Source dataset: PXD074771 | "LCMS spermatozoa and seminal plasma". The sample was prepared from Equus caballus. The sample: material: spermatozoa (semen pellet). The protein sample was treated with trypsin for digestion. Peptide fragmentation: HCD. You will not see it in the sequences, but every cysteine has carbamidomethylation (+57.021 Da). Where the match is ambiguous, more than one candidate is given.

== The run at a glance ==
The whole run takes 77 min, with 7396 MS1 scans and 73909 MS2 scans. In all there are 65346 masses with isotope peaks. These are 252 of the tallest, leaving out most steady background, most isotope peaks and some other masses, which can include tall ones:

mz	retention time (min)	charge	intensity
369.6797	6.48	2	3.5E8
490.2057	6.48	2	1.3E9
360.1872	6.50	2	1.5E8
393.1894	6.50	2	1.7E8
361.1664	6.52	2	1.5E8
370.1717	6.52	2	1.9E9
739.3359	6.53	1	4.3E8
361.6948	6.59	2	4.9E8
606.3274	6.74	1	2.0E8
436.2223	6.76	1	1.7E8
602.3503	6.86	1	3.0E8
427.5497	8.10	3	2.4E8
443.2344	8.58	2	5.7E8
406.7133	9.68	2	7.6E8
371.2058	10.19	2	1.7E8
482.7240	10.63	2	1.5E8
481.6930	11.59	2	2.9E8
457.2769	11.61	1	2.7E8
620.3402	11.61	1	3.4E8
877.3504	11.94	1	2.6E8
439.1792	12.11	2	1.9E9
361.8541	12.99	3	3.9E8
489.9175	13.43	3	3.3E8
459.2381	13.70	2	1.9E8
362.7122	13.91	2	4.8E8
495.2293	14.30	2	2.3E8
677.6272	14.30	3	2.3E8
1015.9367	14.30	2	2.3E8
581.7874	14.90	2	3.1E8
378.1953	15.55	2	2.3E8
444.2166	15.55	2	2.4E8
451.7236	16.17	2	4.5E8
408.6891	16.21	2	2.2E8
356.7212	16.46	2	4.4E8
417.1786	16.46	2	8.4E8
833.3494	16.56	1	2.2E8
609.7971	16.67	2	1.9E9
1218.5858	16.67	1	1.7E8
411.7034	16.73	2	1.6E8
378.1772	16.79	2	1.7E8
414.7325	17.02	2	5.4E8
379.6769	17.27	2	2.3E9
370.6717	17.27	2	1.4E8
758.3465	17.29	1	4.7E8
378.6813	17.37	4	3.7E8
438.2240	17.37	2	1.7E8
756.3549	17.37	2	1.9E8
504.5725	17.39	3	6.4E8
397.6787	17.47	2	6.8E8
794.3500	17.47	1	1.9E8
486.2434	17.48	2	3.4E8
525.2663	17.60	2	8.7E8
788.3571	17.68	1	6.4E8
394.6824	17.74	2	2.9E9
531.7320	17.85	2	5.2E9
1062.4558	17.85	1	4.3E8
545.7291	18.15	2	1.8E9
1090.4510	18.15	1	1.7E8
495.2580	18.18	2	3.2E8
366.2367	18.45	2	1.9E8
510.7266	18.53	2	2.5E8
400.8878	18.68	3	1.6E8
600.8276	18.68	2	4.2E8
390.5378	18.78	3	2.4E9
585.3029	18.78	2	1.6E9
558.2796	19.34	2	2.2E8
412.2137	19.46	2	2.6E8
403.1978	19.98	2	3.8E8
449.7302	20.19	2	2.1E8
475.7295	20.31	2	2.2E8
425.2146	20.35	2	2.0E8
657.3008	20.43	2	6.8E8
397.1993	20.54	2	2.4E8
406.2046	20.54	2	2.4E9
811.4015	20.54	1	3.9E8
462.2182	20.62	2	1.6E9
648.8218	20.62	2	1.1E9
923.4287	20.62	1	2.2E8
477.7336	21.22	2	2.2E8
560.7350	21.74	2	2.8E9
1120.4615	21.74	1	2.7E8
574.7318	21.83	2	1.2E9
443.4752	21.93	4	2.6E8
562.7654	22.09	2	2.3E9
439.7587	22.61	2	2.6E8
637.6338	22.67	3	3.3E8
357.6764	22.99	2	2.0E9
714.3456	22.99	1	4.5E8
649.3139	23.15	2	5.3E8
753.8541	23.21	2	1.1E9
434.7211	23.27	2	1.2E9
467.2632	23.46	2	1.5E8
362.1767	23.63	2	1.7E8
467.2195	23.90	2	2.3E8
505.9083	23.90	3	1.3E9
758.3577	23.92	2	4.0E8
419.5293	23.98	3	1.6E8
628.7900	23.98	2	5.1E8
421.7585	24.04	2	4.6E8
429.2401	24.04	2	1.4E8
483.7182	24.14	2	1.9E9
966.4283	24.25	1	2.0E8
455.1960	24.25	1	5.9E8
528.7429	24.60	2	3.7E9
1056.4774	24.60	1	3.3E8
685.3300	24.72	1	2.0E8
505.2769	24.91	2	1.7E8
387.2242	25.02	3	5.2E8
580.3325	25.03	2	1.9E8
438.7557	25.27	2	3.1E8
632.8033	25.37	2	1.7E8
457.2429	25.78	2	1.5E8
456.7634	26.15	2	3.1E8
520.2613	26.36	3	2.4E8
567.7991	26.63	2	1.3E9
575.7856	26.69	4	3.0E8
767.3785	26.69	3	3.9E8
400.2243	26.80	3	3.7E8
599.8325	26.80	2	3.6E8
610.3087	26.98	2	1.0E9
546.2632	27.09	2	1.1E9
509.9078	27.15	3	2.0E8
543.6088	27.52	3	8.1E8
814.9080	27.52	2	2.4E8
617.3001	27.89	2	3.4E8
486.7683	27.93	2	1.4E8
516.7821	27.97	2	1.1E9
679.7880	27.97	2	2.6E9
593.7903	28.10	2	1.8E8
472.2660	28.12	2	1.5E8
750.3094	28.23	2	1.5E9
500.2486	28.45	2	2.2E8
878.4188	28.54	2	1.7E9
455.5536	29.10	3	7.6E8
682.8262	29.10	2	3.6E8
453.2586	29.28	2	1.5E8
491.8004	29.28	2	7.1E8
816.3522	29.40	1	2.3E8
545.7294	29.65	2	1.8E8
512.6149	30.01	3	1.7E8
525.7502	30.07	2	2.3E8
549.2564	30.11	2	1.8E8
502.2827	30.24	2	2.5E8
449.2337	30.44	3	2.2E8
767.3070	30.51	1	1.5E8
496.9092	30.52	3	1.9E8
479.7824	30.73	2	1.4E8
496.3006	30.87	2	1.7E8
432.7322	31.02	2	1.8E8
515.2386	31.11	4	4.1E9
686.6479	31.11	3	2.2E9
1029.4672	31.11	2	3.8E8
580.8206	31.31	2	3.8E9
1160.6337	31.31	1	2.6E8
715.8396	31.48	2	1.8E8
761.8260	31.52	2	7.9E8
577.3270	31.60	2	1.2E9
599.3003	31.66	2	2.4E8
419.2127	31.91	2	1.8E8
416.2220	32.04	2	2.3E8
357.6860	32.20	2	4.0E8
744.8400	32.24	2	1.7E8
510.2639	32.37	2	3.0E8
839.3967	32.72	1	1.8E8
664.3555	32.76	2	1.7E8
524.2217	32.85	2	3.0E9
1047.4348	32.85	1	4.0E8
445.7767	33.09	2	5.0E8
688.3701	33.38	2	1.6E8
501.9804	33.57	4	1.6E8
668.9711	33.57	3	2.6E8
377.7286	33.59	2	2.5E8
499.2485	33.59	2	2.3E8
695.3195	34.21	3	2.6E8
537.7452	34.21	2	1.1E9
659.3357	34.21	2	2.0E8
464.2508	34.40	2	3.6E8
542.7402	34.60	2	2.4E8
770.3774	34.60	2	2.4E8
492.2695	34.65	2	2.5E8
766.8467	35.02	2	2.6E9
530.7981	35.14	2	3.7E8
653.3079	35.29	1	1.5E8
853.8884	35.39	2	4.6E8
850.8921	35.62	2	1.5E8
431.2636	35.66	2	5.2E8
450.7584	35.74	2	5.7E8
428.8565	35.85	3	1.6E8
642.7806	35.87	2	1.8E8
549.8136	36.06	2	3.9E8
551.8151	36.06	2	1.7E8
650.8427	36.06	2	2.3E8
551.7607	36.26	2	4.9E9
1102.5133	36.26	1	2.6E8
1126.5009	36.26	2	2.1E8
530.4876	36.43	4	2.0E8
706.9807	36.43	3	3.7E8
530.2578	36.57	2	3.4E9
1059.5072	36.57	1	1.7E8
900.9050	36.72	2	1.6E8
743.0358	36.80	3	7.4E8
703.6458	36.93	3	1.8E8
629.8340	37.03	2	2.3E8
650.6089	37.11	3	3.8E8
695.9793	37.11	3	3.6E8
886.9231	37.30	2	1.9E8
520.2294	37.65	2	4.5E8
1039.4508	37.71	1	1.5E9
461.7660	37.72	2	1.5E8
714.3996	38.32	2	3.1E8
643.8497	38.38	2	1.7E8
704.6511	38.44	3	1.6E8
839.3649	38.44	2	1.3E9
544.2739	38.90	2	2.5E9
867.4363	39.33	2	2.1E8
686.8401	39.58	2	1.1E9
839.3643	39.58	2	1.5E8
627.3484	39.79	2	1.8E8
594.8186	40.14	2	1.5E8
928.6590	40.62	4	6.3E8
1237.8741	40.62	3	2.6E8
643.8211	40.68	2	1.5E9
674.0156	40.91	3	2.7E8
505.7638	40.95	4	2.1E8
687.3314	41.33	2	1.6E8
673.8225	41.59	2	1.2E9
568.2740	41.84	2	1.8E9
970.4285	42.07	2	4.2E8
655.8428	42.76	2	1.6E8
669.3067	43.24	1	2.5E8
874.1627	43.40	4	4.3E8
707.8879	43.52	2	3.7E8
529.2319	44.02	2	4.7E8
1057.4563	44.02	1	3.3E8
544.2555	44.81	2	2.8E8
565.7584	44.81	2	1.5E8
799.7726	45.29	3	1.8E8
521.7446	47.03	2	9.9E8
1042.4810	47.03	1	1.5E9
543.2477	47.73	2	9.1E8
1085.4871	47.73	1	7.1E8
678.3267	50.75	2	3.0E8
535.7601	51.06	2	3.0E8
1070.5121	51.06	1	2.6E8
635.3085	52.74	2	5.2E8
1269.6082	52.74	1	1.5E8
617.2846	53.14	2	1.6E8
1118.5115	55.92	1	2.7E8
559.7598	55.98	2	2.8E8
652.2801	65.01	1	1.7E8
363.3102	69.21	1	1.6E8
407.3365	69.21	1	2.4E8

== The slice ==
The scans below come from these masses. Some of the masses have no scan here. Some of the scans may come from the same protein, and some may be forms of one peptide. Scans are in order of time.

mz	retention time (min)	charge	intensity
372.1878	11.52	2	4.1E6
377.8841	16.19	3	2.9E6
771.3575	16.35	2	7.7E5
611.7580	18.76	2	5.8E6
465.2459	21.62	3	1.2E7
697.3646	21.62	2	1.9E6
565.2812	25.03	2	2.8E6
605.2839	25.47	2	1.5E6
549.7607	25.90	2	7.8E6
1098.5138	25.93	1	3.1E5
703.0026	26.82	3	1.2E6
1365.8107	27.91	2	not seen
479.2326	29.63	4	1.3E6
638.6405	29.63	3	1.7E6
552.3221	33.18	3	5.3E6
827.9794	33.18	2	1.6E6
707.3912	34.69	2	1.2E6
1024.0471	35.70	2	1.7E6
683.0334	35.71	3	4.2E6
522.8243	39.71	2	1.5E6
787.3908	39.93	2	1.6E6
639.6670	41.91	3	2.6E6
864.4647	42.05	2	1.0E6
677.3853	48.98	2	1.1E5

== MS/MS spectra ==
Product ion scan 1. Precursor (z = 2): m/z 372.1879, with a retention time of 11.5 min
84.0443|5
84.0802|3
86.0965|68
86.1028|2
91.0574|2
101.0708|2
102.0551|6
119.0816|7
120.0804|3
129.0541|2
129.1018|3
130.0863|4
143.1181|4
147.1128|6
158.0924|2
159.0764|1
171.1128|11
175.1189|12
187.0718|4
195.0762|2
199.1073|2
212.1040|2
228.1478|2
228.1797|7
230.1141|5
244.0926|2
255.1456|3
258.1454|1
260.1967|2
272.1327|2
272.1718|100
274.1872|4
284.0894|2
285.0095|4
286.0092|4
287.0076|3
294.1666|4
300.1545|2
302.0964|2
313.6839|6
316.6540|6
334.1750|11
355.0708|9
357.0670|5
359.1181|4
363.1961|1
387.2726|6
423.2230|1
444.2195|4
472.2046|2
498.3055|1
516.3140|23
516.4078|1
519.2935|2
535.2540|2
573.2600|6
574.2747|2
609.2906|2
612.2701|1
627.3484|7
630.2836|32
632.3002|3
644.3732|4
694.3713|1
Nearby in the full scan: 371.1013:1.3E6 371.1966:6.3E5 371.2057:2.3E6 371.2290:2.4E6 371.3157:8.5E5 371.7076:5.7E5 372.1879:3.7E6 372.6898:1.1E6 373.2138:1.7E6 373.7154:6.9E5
Rank 1: LGEGDPR
How sure: 99%
Matched peaks: 272.1718 is y_2 | 86.0965 is immonium L/I | 630.2836 is y_6 | 175.1189 is y_1 | 171.1128 is b_2 | 573.2600 is y_5 | 102.0551 is immonium E | 84.0443 is immonium E-H2O | 187.0718 is int(GE) | 143.1181 is a_2 | 359.1181 is int(GEGD) | 444.2195 is y_4 | 255.1456 is y_2-NH3 | 284.0894 is int(EGD-H2O) | 302.0964 is int(EGD) | 300.1545 is b_3 | 158.0924 is y_1-NH3 | 472.2046 is b_5 | 244.0926 is int(GEG) | 159.0764 is int(GE-CO) | 612.2701 is y_6-H2O

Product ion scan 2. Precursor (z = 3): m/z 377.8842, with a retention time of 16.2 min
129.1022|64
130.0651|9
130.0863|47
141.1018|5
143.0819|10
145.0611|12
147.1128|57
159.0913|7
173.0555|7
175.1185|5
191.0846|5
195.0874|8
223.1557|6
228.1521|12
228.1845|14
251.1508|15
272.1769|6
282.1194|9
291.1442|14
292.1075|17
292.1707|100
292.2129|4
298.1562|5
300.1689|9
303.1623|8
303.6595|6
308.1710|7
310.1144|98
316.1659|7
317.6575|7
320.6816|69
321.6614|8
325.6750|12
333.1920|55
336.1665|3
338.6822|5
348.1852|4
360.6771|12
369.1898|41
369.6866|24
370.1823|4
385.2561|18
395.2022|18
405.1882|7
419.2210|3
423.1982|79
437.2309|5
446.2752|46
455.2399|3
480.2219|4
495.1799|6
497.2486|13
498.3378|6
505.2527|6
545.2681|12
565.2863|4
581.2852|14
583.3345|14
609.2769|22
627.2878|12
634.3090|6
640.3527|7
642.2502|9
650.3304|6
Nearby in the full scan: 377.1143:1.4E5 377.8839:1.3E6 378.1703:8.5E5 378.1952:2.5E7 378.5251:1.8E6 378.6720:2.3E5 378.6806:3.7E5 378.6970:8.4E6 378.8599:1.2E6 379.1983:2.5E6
Rank 1: RDPAGHLPLR
How sure: 95%
Matched peaks: 423.1982 is b_4-NH3 | 369.1898 is b_3 | 385.2561 is y_3 | 497.2486 is b_5 | 317.6575 is b_6(2+) | 498.3378 is y_4 | 634.3090 is b_6 | 175.1185 is y_1 | 480.2219 is b_5-NH3

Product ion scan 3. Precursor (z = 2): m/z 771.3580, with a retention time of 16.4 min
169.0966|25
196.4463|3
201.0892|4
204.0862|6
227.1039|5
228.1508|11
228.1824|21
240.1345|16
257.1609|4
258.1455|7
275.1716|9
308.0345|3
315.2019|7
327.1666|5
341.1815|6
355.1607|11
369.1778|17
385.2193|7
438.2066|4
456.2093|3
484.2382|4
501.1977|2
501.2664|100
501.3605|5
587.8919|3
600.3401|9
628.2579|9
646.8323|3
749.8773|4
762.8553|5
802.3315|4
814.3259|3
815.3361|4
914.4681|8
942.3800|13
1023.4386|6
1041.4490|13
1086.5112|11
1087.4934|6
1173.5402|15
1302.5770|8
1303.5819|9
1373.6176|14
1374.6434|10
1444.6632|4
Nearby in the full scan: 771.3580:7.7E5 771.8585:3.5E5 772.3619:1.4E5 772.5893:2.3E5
Rank 1: PAAESGDGEQVPEQK
How sure: 99%
Matched peaks: 501.2664 is y_4 | 169.0966 is b_2 | 369.1778 is b_4 | 240.1345 is b_3 | 1173.5402 is y_11 | 1373.6176 is y_13 | 942.3800 is b_10 | 1041.4490 is b_11 | 355.1607 is int(PEQ) | 1086.5112 is y_10 | 275.1716 is y_2 | 628.2579 is b_7 | 1303.5819 is y_12+i | 600.3401 is y_5 | 914.4681 is y_8 | 1302.5770 is y_12 | 258.1455 is y_2-NH3 | 341.1815 is a_4 | 1023.4386 is b_11-H2O | 227.1039 is int(PE) | 201.0892 is int(AE) | 484.2382 is y_4-NH3 | 257.1609 is y_2-H2O | 1444.6632 is y_14 | 814.3259 is b_9 | 456.2093 is b_5

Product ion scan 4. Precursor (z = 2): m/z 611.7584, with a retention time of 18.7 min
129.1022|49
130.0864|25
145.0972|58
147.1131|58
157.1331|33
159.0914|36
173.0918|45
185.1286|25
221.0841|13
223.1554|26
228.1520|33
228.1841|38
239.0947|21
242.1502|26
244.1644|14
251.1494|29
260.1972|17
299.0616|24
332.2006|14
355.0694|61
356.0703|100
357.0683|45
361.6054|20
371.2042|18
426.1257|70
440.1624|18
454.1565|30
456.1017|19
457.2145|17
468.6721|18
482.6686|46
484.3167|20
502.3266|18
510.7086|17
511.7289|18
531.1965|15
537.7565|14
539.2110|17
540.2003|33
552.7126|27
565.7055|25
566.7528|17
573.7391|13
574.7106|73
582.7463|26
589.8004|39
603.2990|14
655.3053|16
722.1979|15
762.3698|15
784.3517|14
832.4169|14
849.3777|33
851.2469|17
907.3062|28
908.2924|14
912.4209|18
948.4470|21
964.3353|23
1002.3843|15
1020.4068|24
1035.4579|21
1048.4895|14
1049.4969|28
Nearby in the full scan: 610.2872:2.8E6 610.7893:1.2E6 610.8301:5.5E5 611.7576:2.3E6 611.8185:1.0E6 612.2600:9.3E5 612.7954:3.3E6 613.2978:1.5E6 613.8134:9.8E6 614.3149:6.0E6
Rank 1: no confident match

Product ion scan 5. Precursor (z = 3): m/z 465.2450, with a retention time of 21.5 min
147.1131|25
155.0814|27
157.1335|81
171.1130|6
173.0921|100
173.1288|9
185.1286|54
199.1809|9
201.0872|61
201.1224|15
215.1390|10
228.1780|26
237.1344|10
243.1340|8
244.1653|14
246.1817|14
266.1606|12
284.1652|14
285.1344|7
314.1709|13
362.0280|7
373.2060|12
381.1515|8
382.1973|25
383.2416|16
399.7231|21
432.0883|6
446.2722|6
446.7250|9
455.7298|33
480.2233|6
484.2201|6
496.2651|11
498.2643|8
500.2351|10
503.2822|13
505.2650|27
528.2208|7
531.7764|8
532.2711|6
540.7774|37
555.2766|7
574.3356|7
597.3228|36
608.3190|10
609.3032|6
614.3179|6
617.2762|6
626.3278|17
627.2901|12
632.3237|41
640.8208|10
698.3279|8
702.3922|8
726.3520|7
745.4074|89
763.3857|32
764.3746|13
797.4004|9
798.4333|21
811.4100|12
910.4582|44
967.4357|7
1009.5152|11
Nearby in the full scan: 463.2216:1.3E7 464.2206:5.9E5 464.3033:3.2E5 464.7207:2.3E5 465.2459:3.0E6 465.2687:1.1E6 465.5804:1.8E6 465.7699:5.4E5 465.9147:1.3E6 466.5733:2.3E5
Rank 1: AELAVFHQDVHK
How sure: 99%
Matched peaks: 173.0921 is a_2 | 157.1335 is int(LA-CO) | 201.0872 is b_2 | 185.1286 is int(LA) | 910.4582 is y_7 | 540.7774 is y_9(2+) | 597.3228 is y_10(2+) | 455.7298 is y_7(2+) | 763.3857 is y_6 | 505.2650 is y_8(2+) | 382.1973 is y_6(2+) | 147.1131 is y_1 | 626.3278 is y_5 | 383.2416 is y_3 | 314.1709 is b_3 | 266.1606 is y_2-H2O | 1009.5152 is y_8 | 496.2651 is y_8-H2O(2+) | 237.1344 is int(VH) | 608.3190 is y_5-H2O | 215.1390 is int(EL-CO) | 446.7250 is y_7-H2O(2+) | 243.1340 is int(EL) | 381.1515 is int(HQD) | 531.7764 is y_9-H2O(2+) | 498.2643 is y_4 | 285.1344 is int(FH) | 528.2208 is int(FHQD) | 609.3032 is y_5-NH3 | 532.2711 is y_9-NH3(2+) | 480.2233 is int(HQDV) | 171.1130 is int(AV)

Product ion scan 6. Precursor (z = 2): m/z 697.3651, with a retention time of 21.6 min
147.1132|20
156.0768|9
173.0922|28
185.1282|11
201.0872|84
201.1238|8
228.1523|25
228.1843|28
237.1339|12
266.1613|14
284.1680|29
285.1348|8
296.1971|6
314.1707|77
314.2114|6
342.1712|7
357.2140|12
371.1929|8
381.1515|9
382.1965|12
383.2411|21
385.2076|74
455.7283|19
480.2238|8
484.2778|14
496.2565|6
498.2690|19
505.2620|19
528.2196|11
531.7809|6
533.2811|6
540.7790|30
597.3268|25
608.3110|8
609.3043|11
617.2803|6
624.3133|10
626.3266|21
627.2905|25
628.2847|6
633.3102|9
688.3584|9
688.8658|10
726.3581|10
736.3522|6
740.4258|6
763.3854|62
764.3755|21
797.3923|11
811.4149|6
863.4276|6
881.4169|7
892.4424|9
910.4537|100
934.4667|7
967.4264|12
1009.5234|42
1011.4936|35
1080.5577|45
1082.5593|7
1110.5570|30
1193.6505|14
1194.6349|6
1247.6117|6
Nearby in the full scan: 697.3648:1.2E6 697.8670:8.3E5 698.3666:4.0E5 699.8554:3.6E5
The same neutral mass as scan 5, in a different charge state and at about the same time. Shared peaks include that scan's y_6, y_6(2+), y_7, y_7(2+), y_8, y_8(2+), y_9(2+) and y_10(2+).
Rank 1: AELAVFHQDVHK
How sure: 99%
Matched peaks: 910.4537 is y_7 | 201.0872 is b_2 | 314.1707 is b_3 | 385.2076 is b_4 | 763.3854 is y_6 | 1080.5577 is y_9 | 1009.5234 is y_8 | 1011.4936 is b_9 | 540.7790 is y_9(2+) | 1110.5570 is b_10 | 284.1680 is y_2 | 173.0922 is a_2 | 597.3268 is y_10(2+) | 383.2411 is y_3 | 626.3266 is y_5 | 147.1132 is y_1 | 505.2620 is y_8(2+) | 455.7283 is y_7(2+) | 498.2690 is y_4 | 1193.6505 is y_10 | 266.1613 is y_2-H2O | 484.2778 is b_5 | 382.1965 is y_6(2+) | 237.1339 is int(VH) | 357.2140 is a_4 | 185.1282 is int(LA) | 609.3043 is y_5-NH3 | 528.2196 is int(FHQD) | 688.8658 is prec-H2O(2+)+i | 624.3133 is b_11(2+) | 688.3584 is prec-H2O(2+) | 381.1515 is int(HQD) | 892.4424 is y_7-H2O | 285.1348 is int(FH) | 480.2238 is int(HQDV) | 608.3110 is y_5-H2O | 1082.5593 is a_10 | 496.2565 is y_8-H2O(2+) | 531.7809 is y_9-H2O(2+) | 1247.6117 is b_11

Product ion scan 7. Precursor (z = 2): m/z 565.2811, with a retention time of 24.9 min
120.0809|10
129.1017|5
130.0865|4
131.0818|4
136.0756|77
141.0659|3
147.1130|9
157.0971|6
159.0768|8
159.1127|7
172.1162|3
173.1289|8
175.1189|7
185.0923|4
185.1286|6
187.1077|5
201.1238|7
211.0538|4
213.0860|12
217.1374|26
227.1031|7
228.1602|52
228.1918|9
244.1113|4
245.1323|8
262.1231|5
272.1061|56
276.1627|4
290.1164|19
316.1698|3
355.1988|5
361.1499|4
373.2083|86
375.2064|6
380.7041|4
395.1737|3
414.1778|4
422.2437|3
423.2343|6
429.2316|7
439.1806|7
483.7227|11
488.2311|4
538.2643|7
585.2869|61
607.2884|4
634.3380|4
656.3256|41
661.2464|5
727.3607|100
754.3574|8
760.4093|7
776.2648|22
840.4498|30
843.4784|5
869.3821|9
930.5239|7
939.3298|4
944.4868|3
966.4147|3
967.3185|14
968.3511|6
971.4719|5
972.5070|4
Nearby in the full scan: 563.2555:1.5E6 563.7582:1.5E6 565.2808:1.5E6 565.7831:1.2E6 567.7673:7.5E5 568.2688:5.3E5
Rank 1: GTMIAAPDPEK
How sure: 99%
Matched peaks: 727.3607 is y_7 | 373.2083 is y_3 | 585.2869 is y_5 | 272.1061 is b_3-H2O | 656.3256 is y_6 | 840.4498 is y_8 | 217.1374 is int(MI-CO) | 290.1164 is b_3 | 213.0860 is int(PD) | 147.1130 is y_1 | 159.0768 is b_2 | 245.1323 is int(MI) | 227.1031 is int(PE) | 439.1806 is int(PDPE) | 185.1286 is int(IA) | 129.1017 is y_1-H2O | 355.1988 is y_3-H2O | 262.1231 is a_3 | 130.0865 is y_1-NH3 | 131.0818 is a_2 | 185.0923 is int(PD-CO) | 488.2311 is y_4 | 316.1698 is int(MIA) | 141.0659 is b_2-H2O

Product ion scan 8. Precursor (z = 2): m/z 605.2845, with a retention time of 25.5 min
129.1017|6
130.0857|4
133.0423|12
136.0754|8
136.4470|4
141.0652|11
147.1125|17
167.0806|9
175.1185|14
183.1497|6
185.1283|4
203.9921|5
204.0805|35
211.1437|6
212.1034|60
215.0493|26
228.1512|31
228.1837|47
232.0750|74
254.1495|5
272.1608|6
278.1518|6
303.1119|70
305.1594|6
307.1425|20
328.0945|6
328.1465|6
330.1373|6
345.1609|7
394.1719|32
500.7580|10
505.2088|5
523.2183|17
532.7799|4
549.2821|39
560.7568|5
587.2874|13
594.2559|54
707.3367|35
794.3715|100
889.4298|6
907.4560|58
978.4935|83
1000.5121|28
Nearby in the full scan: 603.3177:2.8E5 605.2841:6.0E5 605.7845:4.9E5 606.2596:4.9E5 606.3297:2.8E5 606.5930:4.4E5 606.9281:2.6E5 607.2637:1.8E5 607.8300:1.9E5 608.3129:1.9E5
Rank 1: ACALSIAESCK
How sure: 99%
Matched peaks: 794.3715 is y_7 | 978.4935 is y_9 | 232.0750 is b_2 | 303.1119 is b_3 | 907.4560 is y_8 | 594.2559 is y_5 | 707.3367 is y_6 | 204.0805 is a_2 | 394.1719 is y_3 | 307.1425 is y_2 | 523.2183 is y_4 | 147.1125 is y_1 | 133.0423 is immonium C(cam) | 345.1609 is int(CAL) | 129.1017 is y_1-H2O | 272.1608 is int(ALS) | 505.2088 is y_4-H2O | 254.1495 is int(ALS-H2O) | 560.7568 is y_10-H2O(2+) | 185.1283 is int(AL) | 130.0857 is y_1-NH3

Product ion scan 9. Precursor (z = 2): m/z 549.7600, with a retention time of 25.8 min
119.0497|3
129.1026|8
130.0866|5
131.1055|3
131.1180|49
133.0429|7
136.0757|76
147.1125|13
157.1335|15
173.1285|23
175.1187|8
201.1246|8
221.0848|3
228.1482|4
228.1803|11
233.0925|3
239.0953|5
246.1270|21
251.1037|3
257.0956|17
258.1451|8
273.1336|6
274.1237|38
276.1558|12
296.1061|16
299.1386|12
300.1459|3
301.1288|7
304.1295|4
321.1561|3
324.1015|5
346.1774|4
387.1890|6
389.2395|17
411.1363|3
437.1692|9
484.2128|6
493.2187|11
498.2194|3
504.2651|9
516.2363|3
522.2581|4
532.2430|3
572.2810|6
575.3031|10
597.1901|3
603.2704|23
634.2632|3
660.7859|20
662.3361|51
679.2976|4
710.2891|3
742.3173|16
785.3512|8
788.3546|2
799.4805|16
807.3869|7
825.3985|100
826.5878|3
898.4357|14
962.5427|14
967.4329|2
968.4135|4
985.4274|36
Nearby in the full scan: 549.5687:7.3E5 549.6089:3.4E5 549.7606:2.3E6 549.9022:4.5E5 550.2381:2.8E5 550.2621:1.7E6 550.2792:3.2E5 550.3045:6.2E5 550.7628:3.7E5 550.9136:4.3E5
Rank 1: LCYSADLEK
How sure: 99%
Matched peaks: 825.3985 is y_7 | 136.0757 is immonium Y | 662.3361 is y_6 | 274.1237 is b_2 | 985.4274 is y_8 | 246.1270 is a_2 | 389.2395 is y_3 | 296.1061 is int(CY-CO) | 147.1125 is y_1 | 276.1558 is y_2 | 493.2187 is y_8(2+) | 575.3031 is y_5 | 437.1692 is int(YSAD) | 504.2651 is y_4 | 258.1451 is y_2-H2O | 129.1026 is y_1-H2O | 133.0429 is immonium C(cam) | 807.3869 is y_7-H2O | 387.1890 is int(SADL) | 484.2128 is y_8-H2O(2+) | 130.0866 is y_1-NH3 | 324.1015 is int(CY) | 251.1037 is int(YS) | 233.0925 is int(YS-H2O) | 411.1363 is int(CYS)

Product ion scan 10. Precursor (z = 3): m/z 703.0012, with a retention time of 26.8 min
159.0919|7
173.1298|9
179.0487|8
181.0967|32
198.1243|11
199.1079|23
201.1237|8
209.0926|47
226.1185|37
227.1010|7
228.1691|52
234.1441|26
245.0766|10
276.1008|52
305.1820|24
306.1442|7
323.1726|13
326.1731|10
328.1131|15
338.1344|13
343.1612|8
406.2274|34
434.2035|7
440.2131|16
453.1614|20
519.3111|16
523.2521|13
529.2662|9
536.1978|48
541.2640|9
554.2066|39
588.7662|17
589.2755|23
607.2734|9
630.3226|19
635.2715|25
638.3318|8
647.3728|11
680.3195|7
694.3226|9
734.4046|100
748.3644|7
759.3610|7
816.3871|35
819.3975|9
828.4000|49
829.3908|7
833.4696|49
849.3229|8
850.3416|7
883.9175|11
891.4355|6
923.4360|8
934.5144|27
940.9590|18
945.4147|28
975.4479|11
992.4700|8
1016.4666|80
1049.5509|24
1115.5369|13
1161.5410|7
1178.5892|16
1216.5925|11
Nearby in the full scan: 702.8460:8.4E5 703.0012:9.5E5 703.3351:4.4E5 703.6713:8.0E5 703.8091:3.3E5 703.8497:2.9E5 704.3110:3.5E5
Rank 1: EPPQPDLNTVAEGETSHASK
How sure: 99%
Matched peaks: 1016.4666 is y_10 | 828.4000 is y_16(2+) | 209.0926 is b_2-H2O | 816.3871 is y_8 | 945.4147 is y_9 | 234.1441 is y_2 | 305.1820 is y_3 | 199.1079 is a_2 | 630.3226 is y_6 | 940.9590 is y_18(2+) | 440.2131 is int(PDLN) | 1115.5369 is y_11 | 323.1726 is int(PPQ) | 883.9175 is y_17-NH3(2+) | 975.4479 is b_9-NH3 | 1216.5925 is y_12 | 326.1731 is int(PDL) | 541.2640 is int(PDLNT) | 529.2662 is y_5 | 819.3975 is y_16-H2O(2+) | 992.4700 is b_9 | 343.1612 is int(DLN) | 306.1442 is b_3-H2O | 227.1010 is b_2 | 434.2035 is b_4-H2O | 759.3610 is y_7 | 891.4355 is b_8

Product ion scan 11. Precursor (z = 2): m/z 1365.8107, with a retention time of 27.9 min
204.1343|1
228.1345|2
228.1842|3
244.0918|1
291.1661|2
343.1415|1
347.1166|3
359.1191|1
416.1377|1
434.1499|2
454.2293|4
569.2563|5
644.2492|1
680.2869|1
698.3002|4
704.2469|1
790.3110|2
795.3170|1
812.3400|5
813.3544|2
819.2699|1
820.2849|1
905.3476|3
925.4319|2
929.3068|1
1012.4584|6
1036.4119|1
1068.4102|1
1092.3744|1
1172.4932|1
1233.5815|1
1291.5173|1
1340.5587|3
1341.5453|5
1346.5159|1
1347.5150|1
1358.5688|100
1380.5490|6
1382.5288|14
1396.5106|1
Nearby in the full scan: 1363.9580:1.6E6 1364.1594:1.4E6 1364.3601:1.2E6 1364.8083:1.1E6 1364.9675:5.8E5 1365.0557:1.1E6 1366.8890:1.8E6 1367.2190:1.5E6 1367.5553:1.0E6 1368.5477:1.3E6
Rank 1: not identified

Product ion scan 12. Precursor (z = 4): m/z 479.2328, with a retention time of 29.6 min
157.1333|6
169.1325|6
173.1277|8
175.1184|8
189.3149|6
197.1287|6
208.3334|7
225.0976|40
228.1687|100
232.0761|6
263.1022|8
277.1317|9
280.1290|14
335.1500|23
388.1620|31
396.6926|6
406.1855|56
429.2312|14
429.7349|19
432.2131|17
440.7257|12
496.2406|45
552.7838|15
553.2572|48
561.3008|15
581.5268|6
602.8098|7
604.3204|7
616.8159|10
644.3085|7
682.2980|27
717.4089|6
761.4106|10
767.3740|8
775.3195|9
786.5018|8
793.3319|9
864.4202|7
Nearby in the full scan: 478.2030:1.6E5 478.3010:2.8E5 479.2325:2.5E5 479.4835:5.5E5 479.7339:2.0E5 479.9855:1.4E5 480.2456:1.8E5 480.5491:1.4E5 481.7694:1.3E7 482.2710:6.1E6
Rank 1: SHYPGLHAQLQEFACR
How sure: 99%
Matched peaks: 406.1855 is y_3 | 553.2572 is y_4 | 496.2406 is b_9(2+) | 225.0976 is b_2 | 388.1620 is b_3 | 682.2980 is y_5 | 335.1500 is y_2 | 432.2131 is b_8(2+) | 552.7838 is b_10(2+) | 616.8159 is b_11(2+) | 793.3319 is y_6-NH3 | 277.1317 is y_4(2+) | 175.1184 is y_1 | 604.3204 is int(PGLHAQ) | 396.6926 is b_7(2+) | 232.0761 is int(AC)

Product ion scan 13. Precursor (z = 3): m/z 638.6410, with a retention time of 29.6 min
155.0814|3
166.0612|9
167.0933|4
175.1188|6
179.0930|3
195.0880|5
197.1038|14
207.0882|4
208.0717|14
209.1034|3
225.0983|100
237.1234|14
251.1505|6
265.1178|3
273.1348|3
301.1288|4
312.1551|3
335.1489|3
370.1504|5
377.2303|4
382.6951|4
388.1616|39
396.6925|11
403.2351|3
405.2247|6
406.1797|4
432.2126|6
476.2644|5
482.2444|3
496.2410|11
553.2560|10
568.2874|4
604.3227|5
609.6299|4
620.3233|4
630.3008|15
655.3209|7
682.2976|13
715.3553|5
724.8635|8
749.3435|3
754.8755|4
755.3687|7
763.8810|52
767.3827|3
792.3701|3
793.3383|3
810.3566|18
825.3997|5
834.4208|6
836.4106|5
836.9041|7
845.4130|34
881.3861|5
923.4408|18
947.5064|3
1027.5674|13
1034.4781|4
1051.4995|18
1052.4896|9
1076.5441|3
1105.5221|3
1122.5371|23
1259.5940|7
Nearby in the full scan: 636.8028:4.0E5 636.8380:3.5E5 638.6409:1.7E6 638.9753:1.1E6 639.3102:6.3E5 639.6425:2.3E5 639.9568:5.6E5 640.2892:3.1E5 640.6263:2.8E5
The same neutral mass as scan 12, in a different charge state and at about the same time. Recurring here: that scan's b_3, b_7(2+), b_8(2+), b_9(2+), y_1, y_2, y_4 and y_5.
Rank 1: SHYPGLHAQLQEFACR
How sure: 99%
Matched peaks: 225.0983 is b_2 | 763.8810 is y_13(2+) | 388.1616 is b_3 | 845.4130 is y_14(2+) | 1122.5371 is y_9 | 810.3566 is y_6 | 923.4408 is y_7 | 1051.4995 is y_8 | 630.3008 is y_10(2+) | 197.1038 is a_2 | 682.2976 is y_5 | 396.6925 is b_7(2+) | 496.2410 is b_9(2+) | 553.2560 is y_4 | 655.3209 is b_6 | 755.3687 is y_13-NH3(2+) | 836.9041 is y_14-NH3(2+) | 1259.5940 is y_10 | 405.2247 is int(PGLH) | 175.1188 is y_1 | 251.1505 is int(LH) | 432.2126 is b_8(2+) | 476.2644 is int(PGLHA) | 370.1504 is b_3-H2O | 715.3553 is y_12(2+) | 604.3227 is int(PGLHAQ) | 836.4106 is y_14-H2O(2+) | 301.1288 is int(HY) | 609.6299 is y_15(3+) | 1034.4781 is y_8-NH3 | 207.0882 is b_2-H2O | 209.1034 is int(HA) | 273.1348 is int(HY-CO) | 155.0814 is int(PG) | 335.1489 is y_2

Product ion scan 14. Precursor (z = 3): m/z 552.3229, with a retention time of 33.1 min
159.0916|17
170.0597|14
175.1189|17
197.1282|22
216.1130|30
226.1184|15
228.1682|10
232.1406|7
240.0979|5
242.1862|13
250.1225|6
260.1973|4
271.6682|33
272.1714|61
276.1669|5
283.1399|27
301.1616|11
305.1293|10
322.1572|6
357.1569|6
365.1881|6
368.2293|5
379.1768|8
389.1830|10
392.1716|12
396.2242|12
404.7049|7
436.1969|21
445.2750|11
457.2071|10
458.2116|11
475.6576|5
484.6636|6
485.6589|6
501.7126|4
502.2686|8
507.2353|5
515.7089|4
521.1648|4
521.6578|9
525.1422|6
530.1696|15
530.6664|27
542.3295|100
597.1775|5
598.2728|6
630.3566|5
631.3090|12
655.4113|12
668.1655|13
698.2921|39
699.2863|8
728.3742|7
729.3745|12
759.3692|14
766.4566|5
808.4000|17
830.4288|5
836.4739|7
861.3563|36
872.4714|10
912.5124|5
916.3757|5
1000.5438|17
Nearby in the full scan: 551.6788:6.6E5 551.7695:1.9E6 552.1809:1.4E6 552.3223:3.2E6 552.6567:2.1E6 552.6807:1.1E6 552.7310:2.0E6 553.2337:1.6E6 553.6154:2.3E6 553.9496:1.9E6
Rank 1: LKPQYLEQLPGQLK
How sure: 99%
Matched peaks: 542.3295 is y_5 | 271.6682 is y_5(2+) | 283.1399 is int(PGQ) | 1000.5438 is b_8 | 759.3692 is int(PQYLEQ) | 242.1862 is b_2 | 396.2242 is int(QLPG) | 631.3090 is int(PQYLE) | 655.4113 is y_6 | 445.2750 is y_4 | 389.1830 is int(PQY) | 502.2686 is int(PQYL) | 912.5124 is y_8 | 630.3566 is b_5 | 260.1973 is y_2

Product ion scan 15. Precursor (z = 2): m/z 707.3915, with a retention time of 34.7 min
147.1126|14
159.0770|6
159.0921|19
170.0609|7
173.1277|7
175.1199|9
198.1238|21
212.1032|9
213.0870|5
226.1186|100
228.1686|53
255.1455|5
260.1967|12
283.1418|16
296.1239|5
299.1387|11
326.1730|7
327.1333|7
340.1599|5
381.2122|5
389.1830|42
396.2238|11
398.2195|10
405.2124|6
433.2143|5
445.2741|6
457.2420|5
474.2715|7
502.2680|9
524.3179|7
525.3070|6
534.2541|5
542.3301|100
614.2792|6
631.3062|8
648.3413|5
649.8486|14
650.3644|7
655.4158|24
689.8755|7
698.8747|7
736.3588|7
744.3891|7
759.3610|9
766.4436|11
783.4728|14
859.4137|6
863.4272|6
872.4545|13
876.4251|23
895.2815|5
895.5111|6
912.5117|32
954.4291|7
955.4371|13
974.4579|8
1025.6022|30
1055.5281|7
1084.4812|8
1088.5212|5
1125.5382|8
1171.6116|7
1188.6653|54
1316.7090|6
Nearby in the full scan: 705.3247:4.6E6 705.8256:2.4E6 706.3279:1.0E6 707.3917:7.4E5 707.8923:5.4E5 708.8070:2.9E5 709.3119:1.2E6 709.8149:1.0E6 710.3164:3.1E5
Against scan 14, this peptide measures about 241.18 Da lighter. The peaks in common include scan 14's y_2, y_4, y_5, y_6 and y_8. Moved by the same mass: that scan's b_5 to 389.1830 (b_3 here), b_8 to 759.3610 (b_6 here).
Rank 1: PQYLEQLPGQLK
How sure: 99%
Matched peaks: 226.1186 is b_2 | 542.3301 is y_5 | 1188.6653 is y_10 | 389.1830 is b_3 | 912.5117 is y_8 | 1025.6022 is y_9 | 655.4158 is y_6 | 198.1238 is a_2 | 283.1418 is int(PGQ) | 783.4728 is y_7 | 147.1126 is y_1 | 649.8486 is y_11-H2O(2+) | 872.4545 is b_7 | 260.1967 is y_2 | 766.4436 is y_7-NH3 | 396.2238 is int(QLPG) | 759.3610 is b_6 | 502.2680 is b_4 | 631.3062 is b_5 | 474.2715 is a_4 | 698.8747 is prec-NH3(2+) | 445.2741 is y_4 | 1316.7090 is y_11 | 614.2792 is b_5-NH3 | 525.3070 is y_5-NH3 | 405.2124 is int(QYL) | 534.2541 is int(QYLE)

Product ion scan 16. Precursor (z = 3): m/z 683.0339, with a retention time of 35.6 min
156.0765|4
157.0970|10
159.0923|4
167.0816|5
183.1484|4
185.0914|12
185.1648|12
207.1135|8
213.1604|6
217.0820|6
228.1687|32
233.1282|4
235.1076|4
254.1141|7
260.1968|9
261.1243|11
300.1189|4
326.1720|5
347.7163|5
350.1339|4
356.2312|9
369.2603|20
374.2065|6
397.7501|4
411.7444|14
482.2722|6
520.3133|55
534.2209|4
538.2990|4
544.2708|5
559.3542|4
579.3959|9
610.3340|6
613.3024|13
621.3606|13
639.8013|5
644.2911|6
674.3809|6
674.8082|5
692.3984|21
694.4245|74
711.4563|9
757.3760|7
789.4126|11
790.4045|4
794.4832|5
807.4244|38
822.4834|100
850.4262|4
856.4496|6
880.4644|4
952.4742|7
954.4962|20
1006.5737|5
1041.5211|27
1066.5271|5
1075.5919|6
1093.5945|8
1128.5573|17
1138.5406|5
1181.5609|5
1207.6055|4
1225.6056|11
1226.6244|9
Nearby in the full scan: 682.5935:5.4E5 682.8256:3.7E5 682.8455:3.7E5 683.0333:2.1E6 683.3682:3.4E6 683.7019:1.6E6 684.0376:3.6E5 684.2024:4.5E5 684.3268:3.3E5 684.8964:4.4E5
Rank 1: VIRPLDQPSSFDATPYIK
How sure: 99%
Matched peaks: 822.4834 is b_7 | 694.4245 is b_6 | 520.3133 is y_4 | 807.4244 is y_7 | 1041.5211 is y_9 | 692.3984 is y_6 | 369.2603 is b_3 | 954.4962 is y_8 | 1128.5573 is y_10 | 411.7444 is b_7(2+) | 621.3606 is y_5 | 613.3024 is y_11(2+) | 185.1648 is a_2 | 185.0914 is int(PS) | 789.4126 is y_7-H2O | 261.1243 is int(PY) | 1225.6056 is y_11 | 157.0970 is int(PS-CO) | 260.1968 is y_2 | 579.3959 is b_5 | 207.1135 is int(SF-CO) | 1093.5945 is b_10 | 1075.5919 is b_10-H2O | 213.1604 is b_2 | 674.3809 is y_6-H2O | 374.2065 is int(PYI) | 482.2722 is int(RPLD) | 1006.5737 is b_9 | 326.1720 is int(PLD) | 167.0816 is int(PS-H2O) | 347.7163 is b_6(2+) | 794.4832 is a_7 | 350.1339 is int(SFD) | 534.2209 is int(PSSFD) | 235.1076 is int(SF) | 233.1282 is int(PY-CO) | 1207.6055 is y_11-H2O | 538.2990 is b_10-H2O(2+) | 790.4045 is y_7-NH3

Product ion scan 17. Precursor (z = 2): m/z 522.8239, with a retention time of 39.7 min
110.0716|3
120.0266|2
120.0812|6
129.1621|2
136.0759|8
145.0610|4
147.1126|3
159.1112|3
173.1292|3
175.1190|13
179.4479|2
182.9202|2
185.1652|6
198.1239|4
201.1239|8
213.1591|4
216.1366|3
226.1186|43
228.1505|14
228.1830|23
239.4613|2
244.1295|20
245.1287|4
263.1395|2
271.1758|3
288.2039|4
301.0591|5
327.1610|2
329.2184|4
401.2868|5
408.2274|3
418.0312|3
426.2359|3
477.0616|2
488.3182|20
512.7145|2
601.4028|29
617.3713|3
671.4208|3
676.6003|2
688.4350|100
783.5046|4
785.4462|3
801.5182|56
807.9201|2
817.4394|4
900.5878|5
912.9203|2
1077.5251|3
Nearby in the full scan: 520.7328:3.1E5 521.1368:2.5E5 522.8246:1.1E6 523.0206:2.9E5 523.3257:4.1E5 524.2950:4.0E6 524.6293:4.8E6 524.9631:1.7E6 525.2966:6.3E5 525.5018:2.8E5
Rank 1: GSVLSLSLLR
How sure: 99%
Matched peaks: 688.4350 is y_6 | 801.5182 is y_7 | 226.1186 is b_3-H2O | 601.4028 is y_5 | 488.3182 is y_4 | 244.1295 is b_3 | 175.1190 is y_1 | 201.1239 is int(LS) | 185.1652 is int(VL-CO) | 401.2868 is y_3 | 900.5878 is y_8 | 288.2039 is y_2 | 783.5046 is y_7-H2O | 213.1591 is int(VL) | 145.0610 is b_2 | 173.1292 is int(LS-CO) | 426.2359 is b_5-H2O | 216.1366 is a_3 | 271.1758 is y_2-NH3

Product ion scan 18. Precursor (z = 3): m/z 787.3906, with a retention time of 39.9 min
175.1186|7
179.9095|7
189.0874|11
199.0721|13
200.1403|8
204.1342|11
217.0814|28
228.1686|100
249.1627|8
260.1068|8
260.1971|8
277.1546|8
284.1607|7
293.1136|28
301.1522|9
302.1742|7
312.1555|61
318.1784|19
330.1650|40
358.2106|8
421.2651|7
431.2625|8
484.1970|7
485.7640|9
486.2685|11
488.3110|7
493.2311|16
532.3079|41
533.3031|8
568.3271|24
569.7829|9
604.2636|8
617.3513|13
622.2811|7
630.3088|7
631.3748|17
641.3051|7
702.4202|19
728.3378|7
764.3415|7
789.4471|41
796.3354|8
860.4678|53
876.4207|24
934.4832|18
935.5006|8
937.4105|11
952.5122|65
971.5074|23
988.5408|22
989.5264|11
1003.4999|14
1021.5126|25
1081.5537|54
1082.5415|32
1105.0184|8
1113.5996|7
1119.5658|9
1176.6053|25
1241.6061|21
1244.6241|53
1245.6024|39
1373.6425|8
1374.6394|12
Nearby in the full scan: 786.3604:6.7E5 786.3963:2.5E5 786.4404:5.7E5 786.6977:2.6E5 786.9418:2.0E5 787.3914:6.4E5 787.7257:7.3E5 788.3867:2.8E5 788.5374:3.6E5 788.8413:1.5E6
Rank 1: VLAHFPPGDSYGMQGSVEEVLK
How sure: 90%
Matched peaks: 860.4678 is y_8 | 1021.5126 is b_10 | 1176.6053 is y_11 | 568.3271 is b_5 | 971.5074 is y_9-NH3 | 988.5408 is y_9 | 1241.6061 is b_12 | 934.4832 is b_9 | 1003.4999 is b_10-H2O | 617.3513 is y_5 | 1119.5658 is y_10 | 485.7640 is y_9-H2O(2+) | 260.1971 is y_2 | 421.2651 is b_4 | 488.3110 is y_4
Looks chimeric with: DTIYEYSAVTLNGK/2 at m/z 787.39, with 204.1342 is y_2 | 217.0814 is b_2 | 318.1784 is y_3 | 330.1650 is b_3 | 431.2625 is y_4 | 493.2311 is b_4 | 532.3079 is y_5 | 702.4202 is y_7 | 789.4471 is y_8 | 952.5122 is y_9 | 1081.5537 is y_10 | 1244.6241 is y_11

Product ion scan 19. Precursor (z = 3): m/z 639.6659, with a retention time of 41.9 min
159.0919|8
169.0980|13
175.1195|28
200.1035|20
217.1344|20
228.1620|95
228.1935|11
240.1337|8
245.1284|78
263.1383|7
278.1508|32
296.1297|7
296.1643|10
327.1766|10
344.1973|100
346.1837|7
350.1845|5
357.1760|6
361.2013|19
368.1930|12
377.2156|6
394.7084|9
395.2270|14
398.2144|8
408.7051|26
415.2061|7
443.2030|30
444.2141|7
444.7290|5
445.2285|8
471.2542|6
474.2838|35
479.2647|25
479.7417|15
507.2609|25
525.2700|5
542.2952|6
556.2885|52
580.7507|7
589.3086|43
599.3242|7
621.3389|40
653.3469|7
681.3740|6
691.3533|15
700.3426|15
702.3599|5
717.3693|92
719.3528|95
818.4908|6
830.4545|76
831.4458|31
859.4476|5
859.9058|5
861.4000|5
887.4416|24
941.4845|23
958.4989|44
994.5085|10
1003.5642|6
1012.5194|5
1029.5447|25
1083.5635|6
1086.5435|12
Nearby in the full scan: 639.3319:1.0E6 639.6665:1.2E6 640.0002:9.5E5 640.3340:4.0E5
Rank 1: SAHFLYPAAQLQDLWR with an M+1 precursor
How sure: 99%
Matched peaks: 719.3528 is b_6 | 717.3693 is y_5 | 830.4545 is y_6 | 556.2885 is b_5 | 958.4989 is y_7 | 589.3086 is y_4 | 474.2838 is y_3 | 443.2030 is b_4 | 175.1195 is y_1 | 408.7051 is b_7(2+) | 1029.5447 is y_8 | 887.4416 is b_8 | 941.4845 is y_7-NH3 | 200.1035 is int(AQ) | 361.2013 is y_2 | 700.3426 is y_5-NH3 | 479.7417 is b_9(2+) | 691.3533 is a_6 | 169.0980 is int(PA) | 1086.5435 is b_10 | 368.1930 is int(PAAQ) | 240.1337 is int(PAA) | 159.0919 is immonium W | 599.3242 is y_10(2+) | 415.2061 is a_4 | 471.2542 is y_7-NH3(2+) | 357.1760 is int(LQD) | 1083.5635 is y_9-NH3 | 859.4476 is a_8 | 1012.5194 is y_8-NH3 | 350.1845 is y_5-H2O(2+)

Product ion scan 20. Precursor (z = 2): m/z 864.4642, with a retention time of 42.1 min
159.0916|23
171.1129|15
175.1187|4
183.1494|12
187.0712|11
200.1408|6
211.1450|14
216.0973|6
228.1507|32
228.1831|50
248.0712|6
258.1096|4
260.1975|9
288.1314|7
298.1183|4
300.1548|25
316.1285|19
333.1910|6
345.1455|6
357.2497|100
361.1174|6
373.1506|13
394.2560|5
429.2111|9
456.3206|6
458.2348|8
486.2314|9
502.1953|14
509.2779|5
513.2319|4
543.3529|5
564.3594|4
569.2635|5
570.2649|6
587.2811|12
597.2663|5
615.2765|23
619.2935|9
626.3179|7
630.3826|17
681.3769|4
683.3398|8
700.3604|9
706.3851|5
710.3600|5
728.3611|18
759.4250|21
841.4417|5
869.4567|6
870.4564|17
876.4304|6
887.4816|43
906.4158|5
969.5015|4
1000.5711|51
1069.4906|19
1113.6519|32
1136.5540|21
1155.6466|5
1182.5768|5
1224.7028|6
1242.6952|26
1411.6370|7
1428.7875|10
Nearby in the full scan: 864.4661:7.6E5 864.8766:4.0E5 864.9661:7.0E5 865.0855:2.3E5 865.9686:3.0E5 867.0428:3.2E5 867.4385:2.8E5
Rank 1: IGEWELIQESSVPLK
How sure: 99%
Matched peaks: 357.2497 is y_3 | 1000.5711 is y_9 | 887.4816 is y_8 | 1113.6519 is y_10 | 1242.6952 is y_11 | 300.1548 is b_3 | 159.0916 is immonium W | 615.2765 is b_5 | 759.4250 is y_7 | 316.1285 is int(EW) | 728.3611 is b_6 | 630.3826 is y_6 | 870.4564 is y_8-NH3 | 171.1129 is b_2 | 211.1450 is int(PL) | 502.1953 is int(GEWE) | 373.1506 is int(GEW) | 183.1494 is int(PL-CO) | 587.2811 is a_5 | 187.0712 is int(GE) | 1428.7875 is y_12 | 486.2314 is b_4 | 260.1975 is y_2 | 429.2111 is int(WEL) | 456.3206 is y_4 | 543.3529 is y_5 | 841.4417 is b_7 | 597.2663 is b_5-H2O | 706.3851 is y_12-NH3(2+) | 710.3600 is b_6-H2O | 258.1096 is int(QE) | 969.5015 is b_8 | 298.1183 is int(EW-H2O)

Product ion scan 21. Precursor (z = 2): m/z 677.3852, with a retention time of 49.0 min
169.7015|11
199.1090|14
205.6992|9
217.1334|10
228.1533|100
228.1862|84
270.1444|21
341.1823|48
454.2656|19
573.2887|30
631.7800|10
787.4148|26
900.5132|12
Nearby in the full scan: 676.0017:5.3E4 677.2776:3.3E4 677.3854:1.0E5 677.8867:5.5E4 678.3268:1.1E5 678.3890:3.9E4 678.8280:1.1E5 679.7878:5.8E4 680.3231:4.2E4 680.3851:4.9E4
Rank 1: (+27.99)-AVAALLTIPEAEK
How sure: 90%
Matched peaks: 341.1823 is b_4 | 573.2887 is y_5 | 787.4148 is y_7 | 270.1444 is b_3 | 454.2656 is b_5 | 199.1090 is b_2 | 900.5132 is y_8

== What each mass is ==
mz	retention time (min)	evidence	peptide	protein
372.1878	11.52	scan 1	LGEGDPR	MAN2C1
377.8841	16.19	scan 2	RDPAGHLPLR	MAN2C1
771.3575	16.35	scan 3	PAAESGDGEQVPEQK	USP5
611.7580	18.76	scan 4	no label	-
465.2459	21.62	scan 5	AELAVFHQDVHK	MAN2C1
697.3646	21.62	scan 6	AELAVFHQDVHK	MAN2C1
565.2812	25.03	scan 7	GTMIAAPDPEK	MAN2C1
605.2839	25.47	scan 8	ACALSIAESCK	SDHA
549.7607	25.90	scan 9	LCYSADLEK	Glutathione S-transferase (A0A9L0SB09)
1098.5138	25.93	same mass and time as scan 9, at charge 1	LCYSADLEK	Glutathione S-transferase (A0A9L0SB09)
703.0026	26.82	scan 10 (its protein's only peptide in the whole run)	EPPQPDLNTVAEGETSHASK	TGOLN2 (rests on one peptide)
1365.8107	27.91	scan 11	no label	-
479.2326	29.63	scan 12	SHYPGLHAQLQEFACR	MAN2C1
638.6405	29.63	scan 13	SHYPGLHAQLQEFACR	MAN2C1
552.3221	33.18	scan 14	LKPQYLEQLPGQLK	Glutathione S-transferase (A0A9L0SB09)
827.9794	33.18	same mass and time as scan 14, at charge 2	LKPQYLEQLPGQLK	Glutathione S-transferase (A0A9L0SB09)
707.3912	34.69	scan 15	PQYLEQLPGQLK	Glutathione S-transferase (A0A9L0SB09)
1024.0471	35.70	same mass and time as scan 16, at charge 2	VIRPLDQPSSFDATPYIK	CAND1
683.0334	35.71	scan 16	VIRPLDQPSSFDATPYIK	CAND1
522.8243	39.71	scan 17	GSVLSLSLLR	MAN2C1
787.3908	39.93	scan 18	VLAHFPPGDSYGMQGSVEEVLK	MAN2C1
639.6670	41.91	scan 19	SAHFLYPAAQLQDLWR with an M+1 precursor	MAN2C1
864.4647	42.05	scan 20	IGEWELIQESSVPLK	USP5
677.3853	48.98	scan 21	(+27.99)-AVAALLTIPEAEK	CAND1

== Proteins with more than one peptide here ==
- Scans 1, 2, 5, 6, 7, 12, 13, 17, 18 and 19: 8 peptides of alpha-mannosidase (MAN2C1, F6YTG8). These scans cover residues 136-142, 161-171, 178-189, 310-325, 422-443, 556-571, 846-855 and 973-982 of its 1007 residues.
- Scans 3 and 20: 2 peptides of Ubiquitin carboxyl-terminal hydrolase (USP5, A0A9L0TL35). These scans cover residues 337-351 and 425-439 of its 848 residues.
- Scans 9, 14 and 15: 3 peptides of Glutathione S-transferase (A0A9L0SB09). These scans cover residues 161-183 of its 268 residues.
- Scans 16 and 21: 2 peptides of Cullin associated and neddylation dissociated 1 (CAND1, F7BH96). These scans cover residues 549-566 and 1124-1136 of its 1175 residues.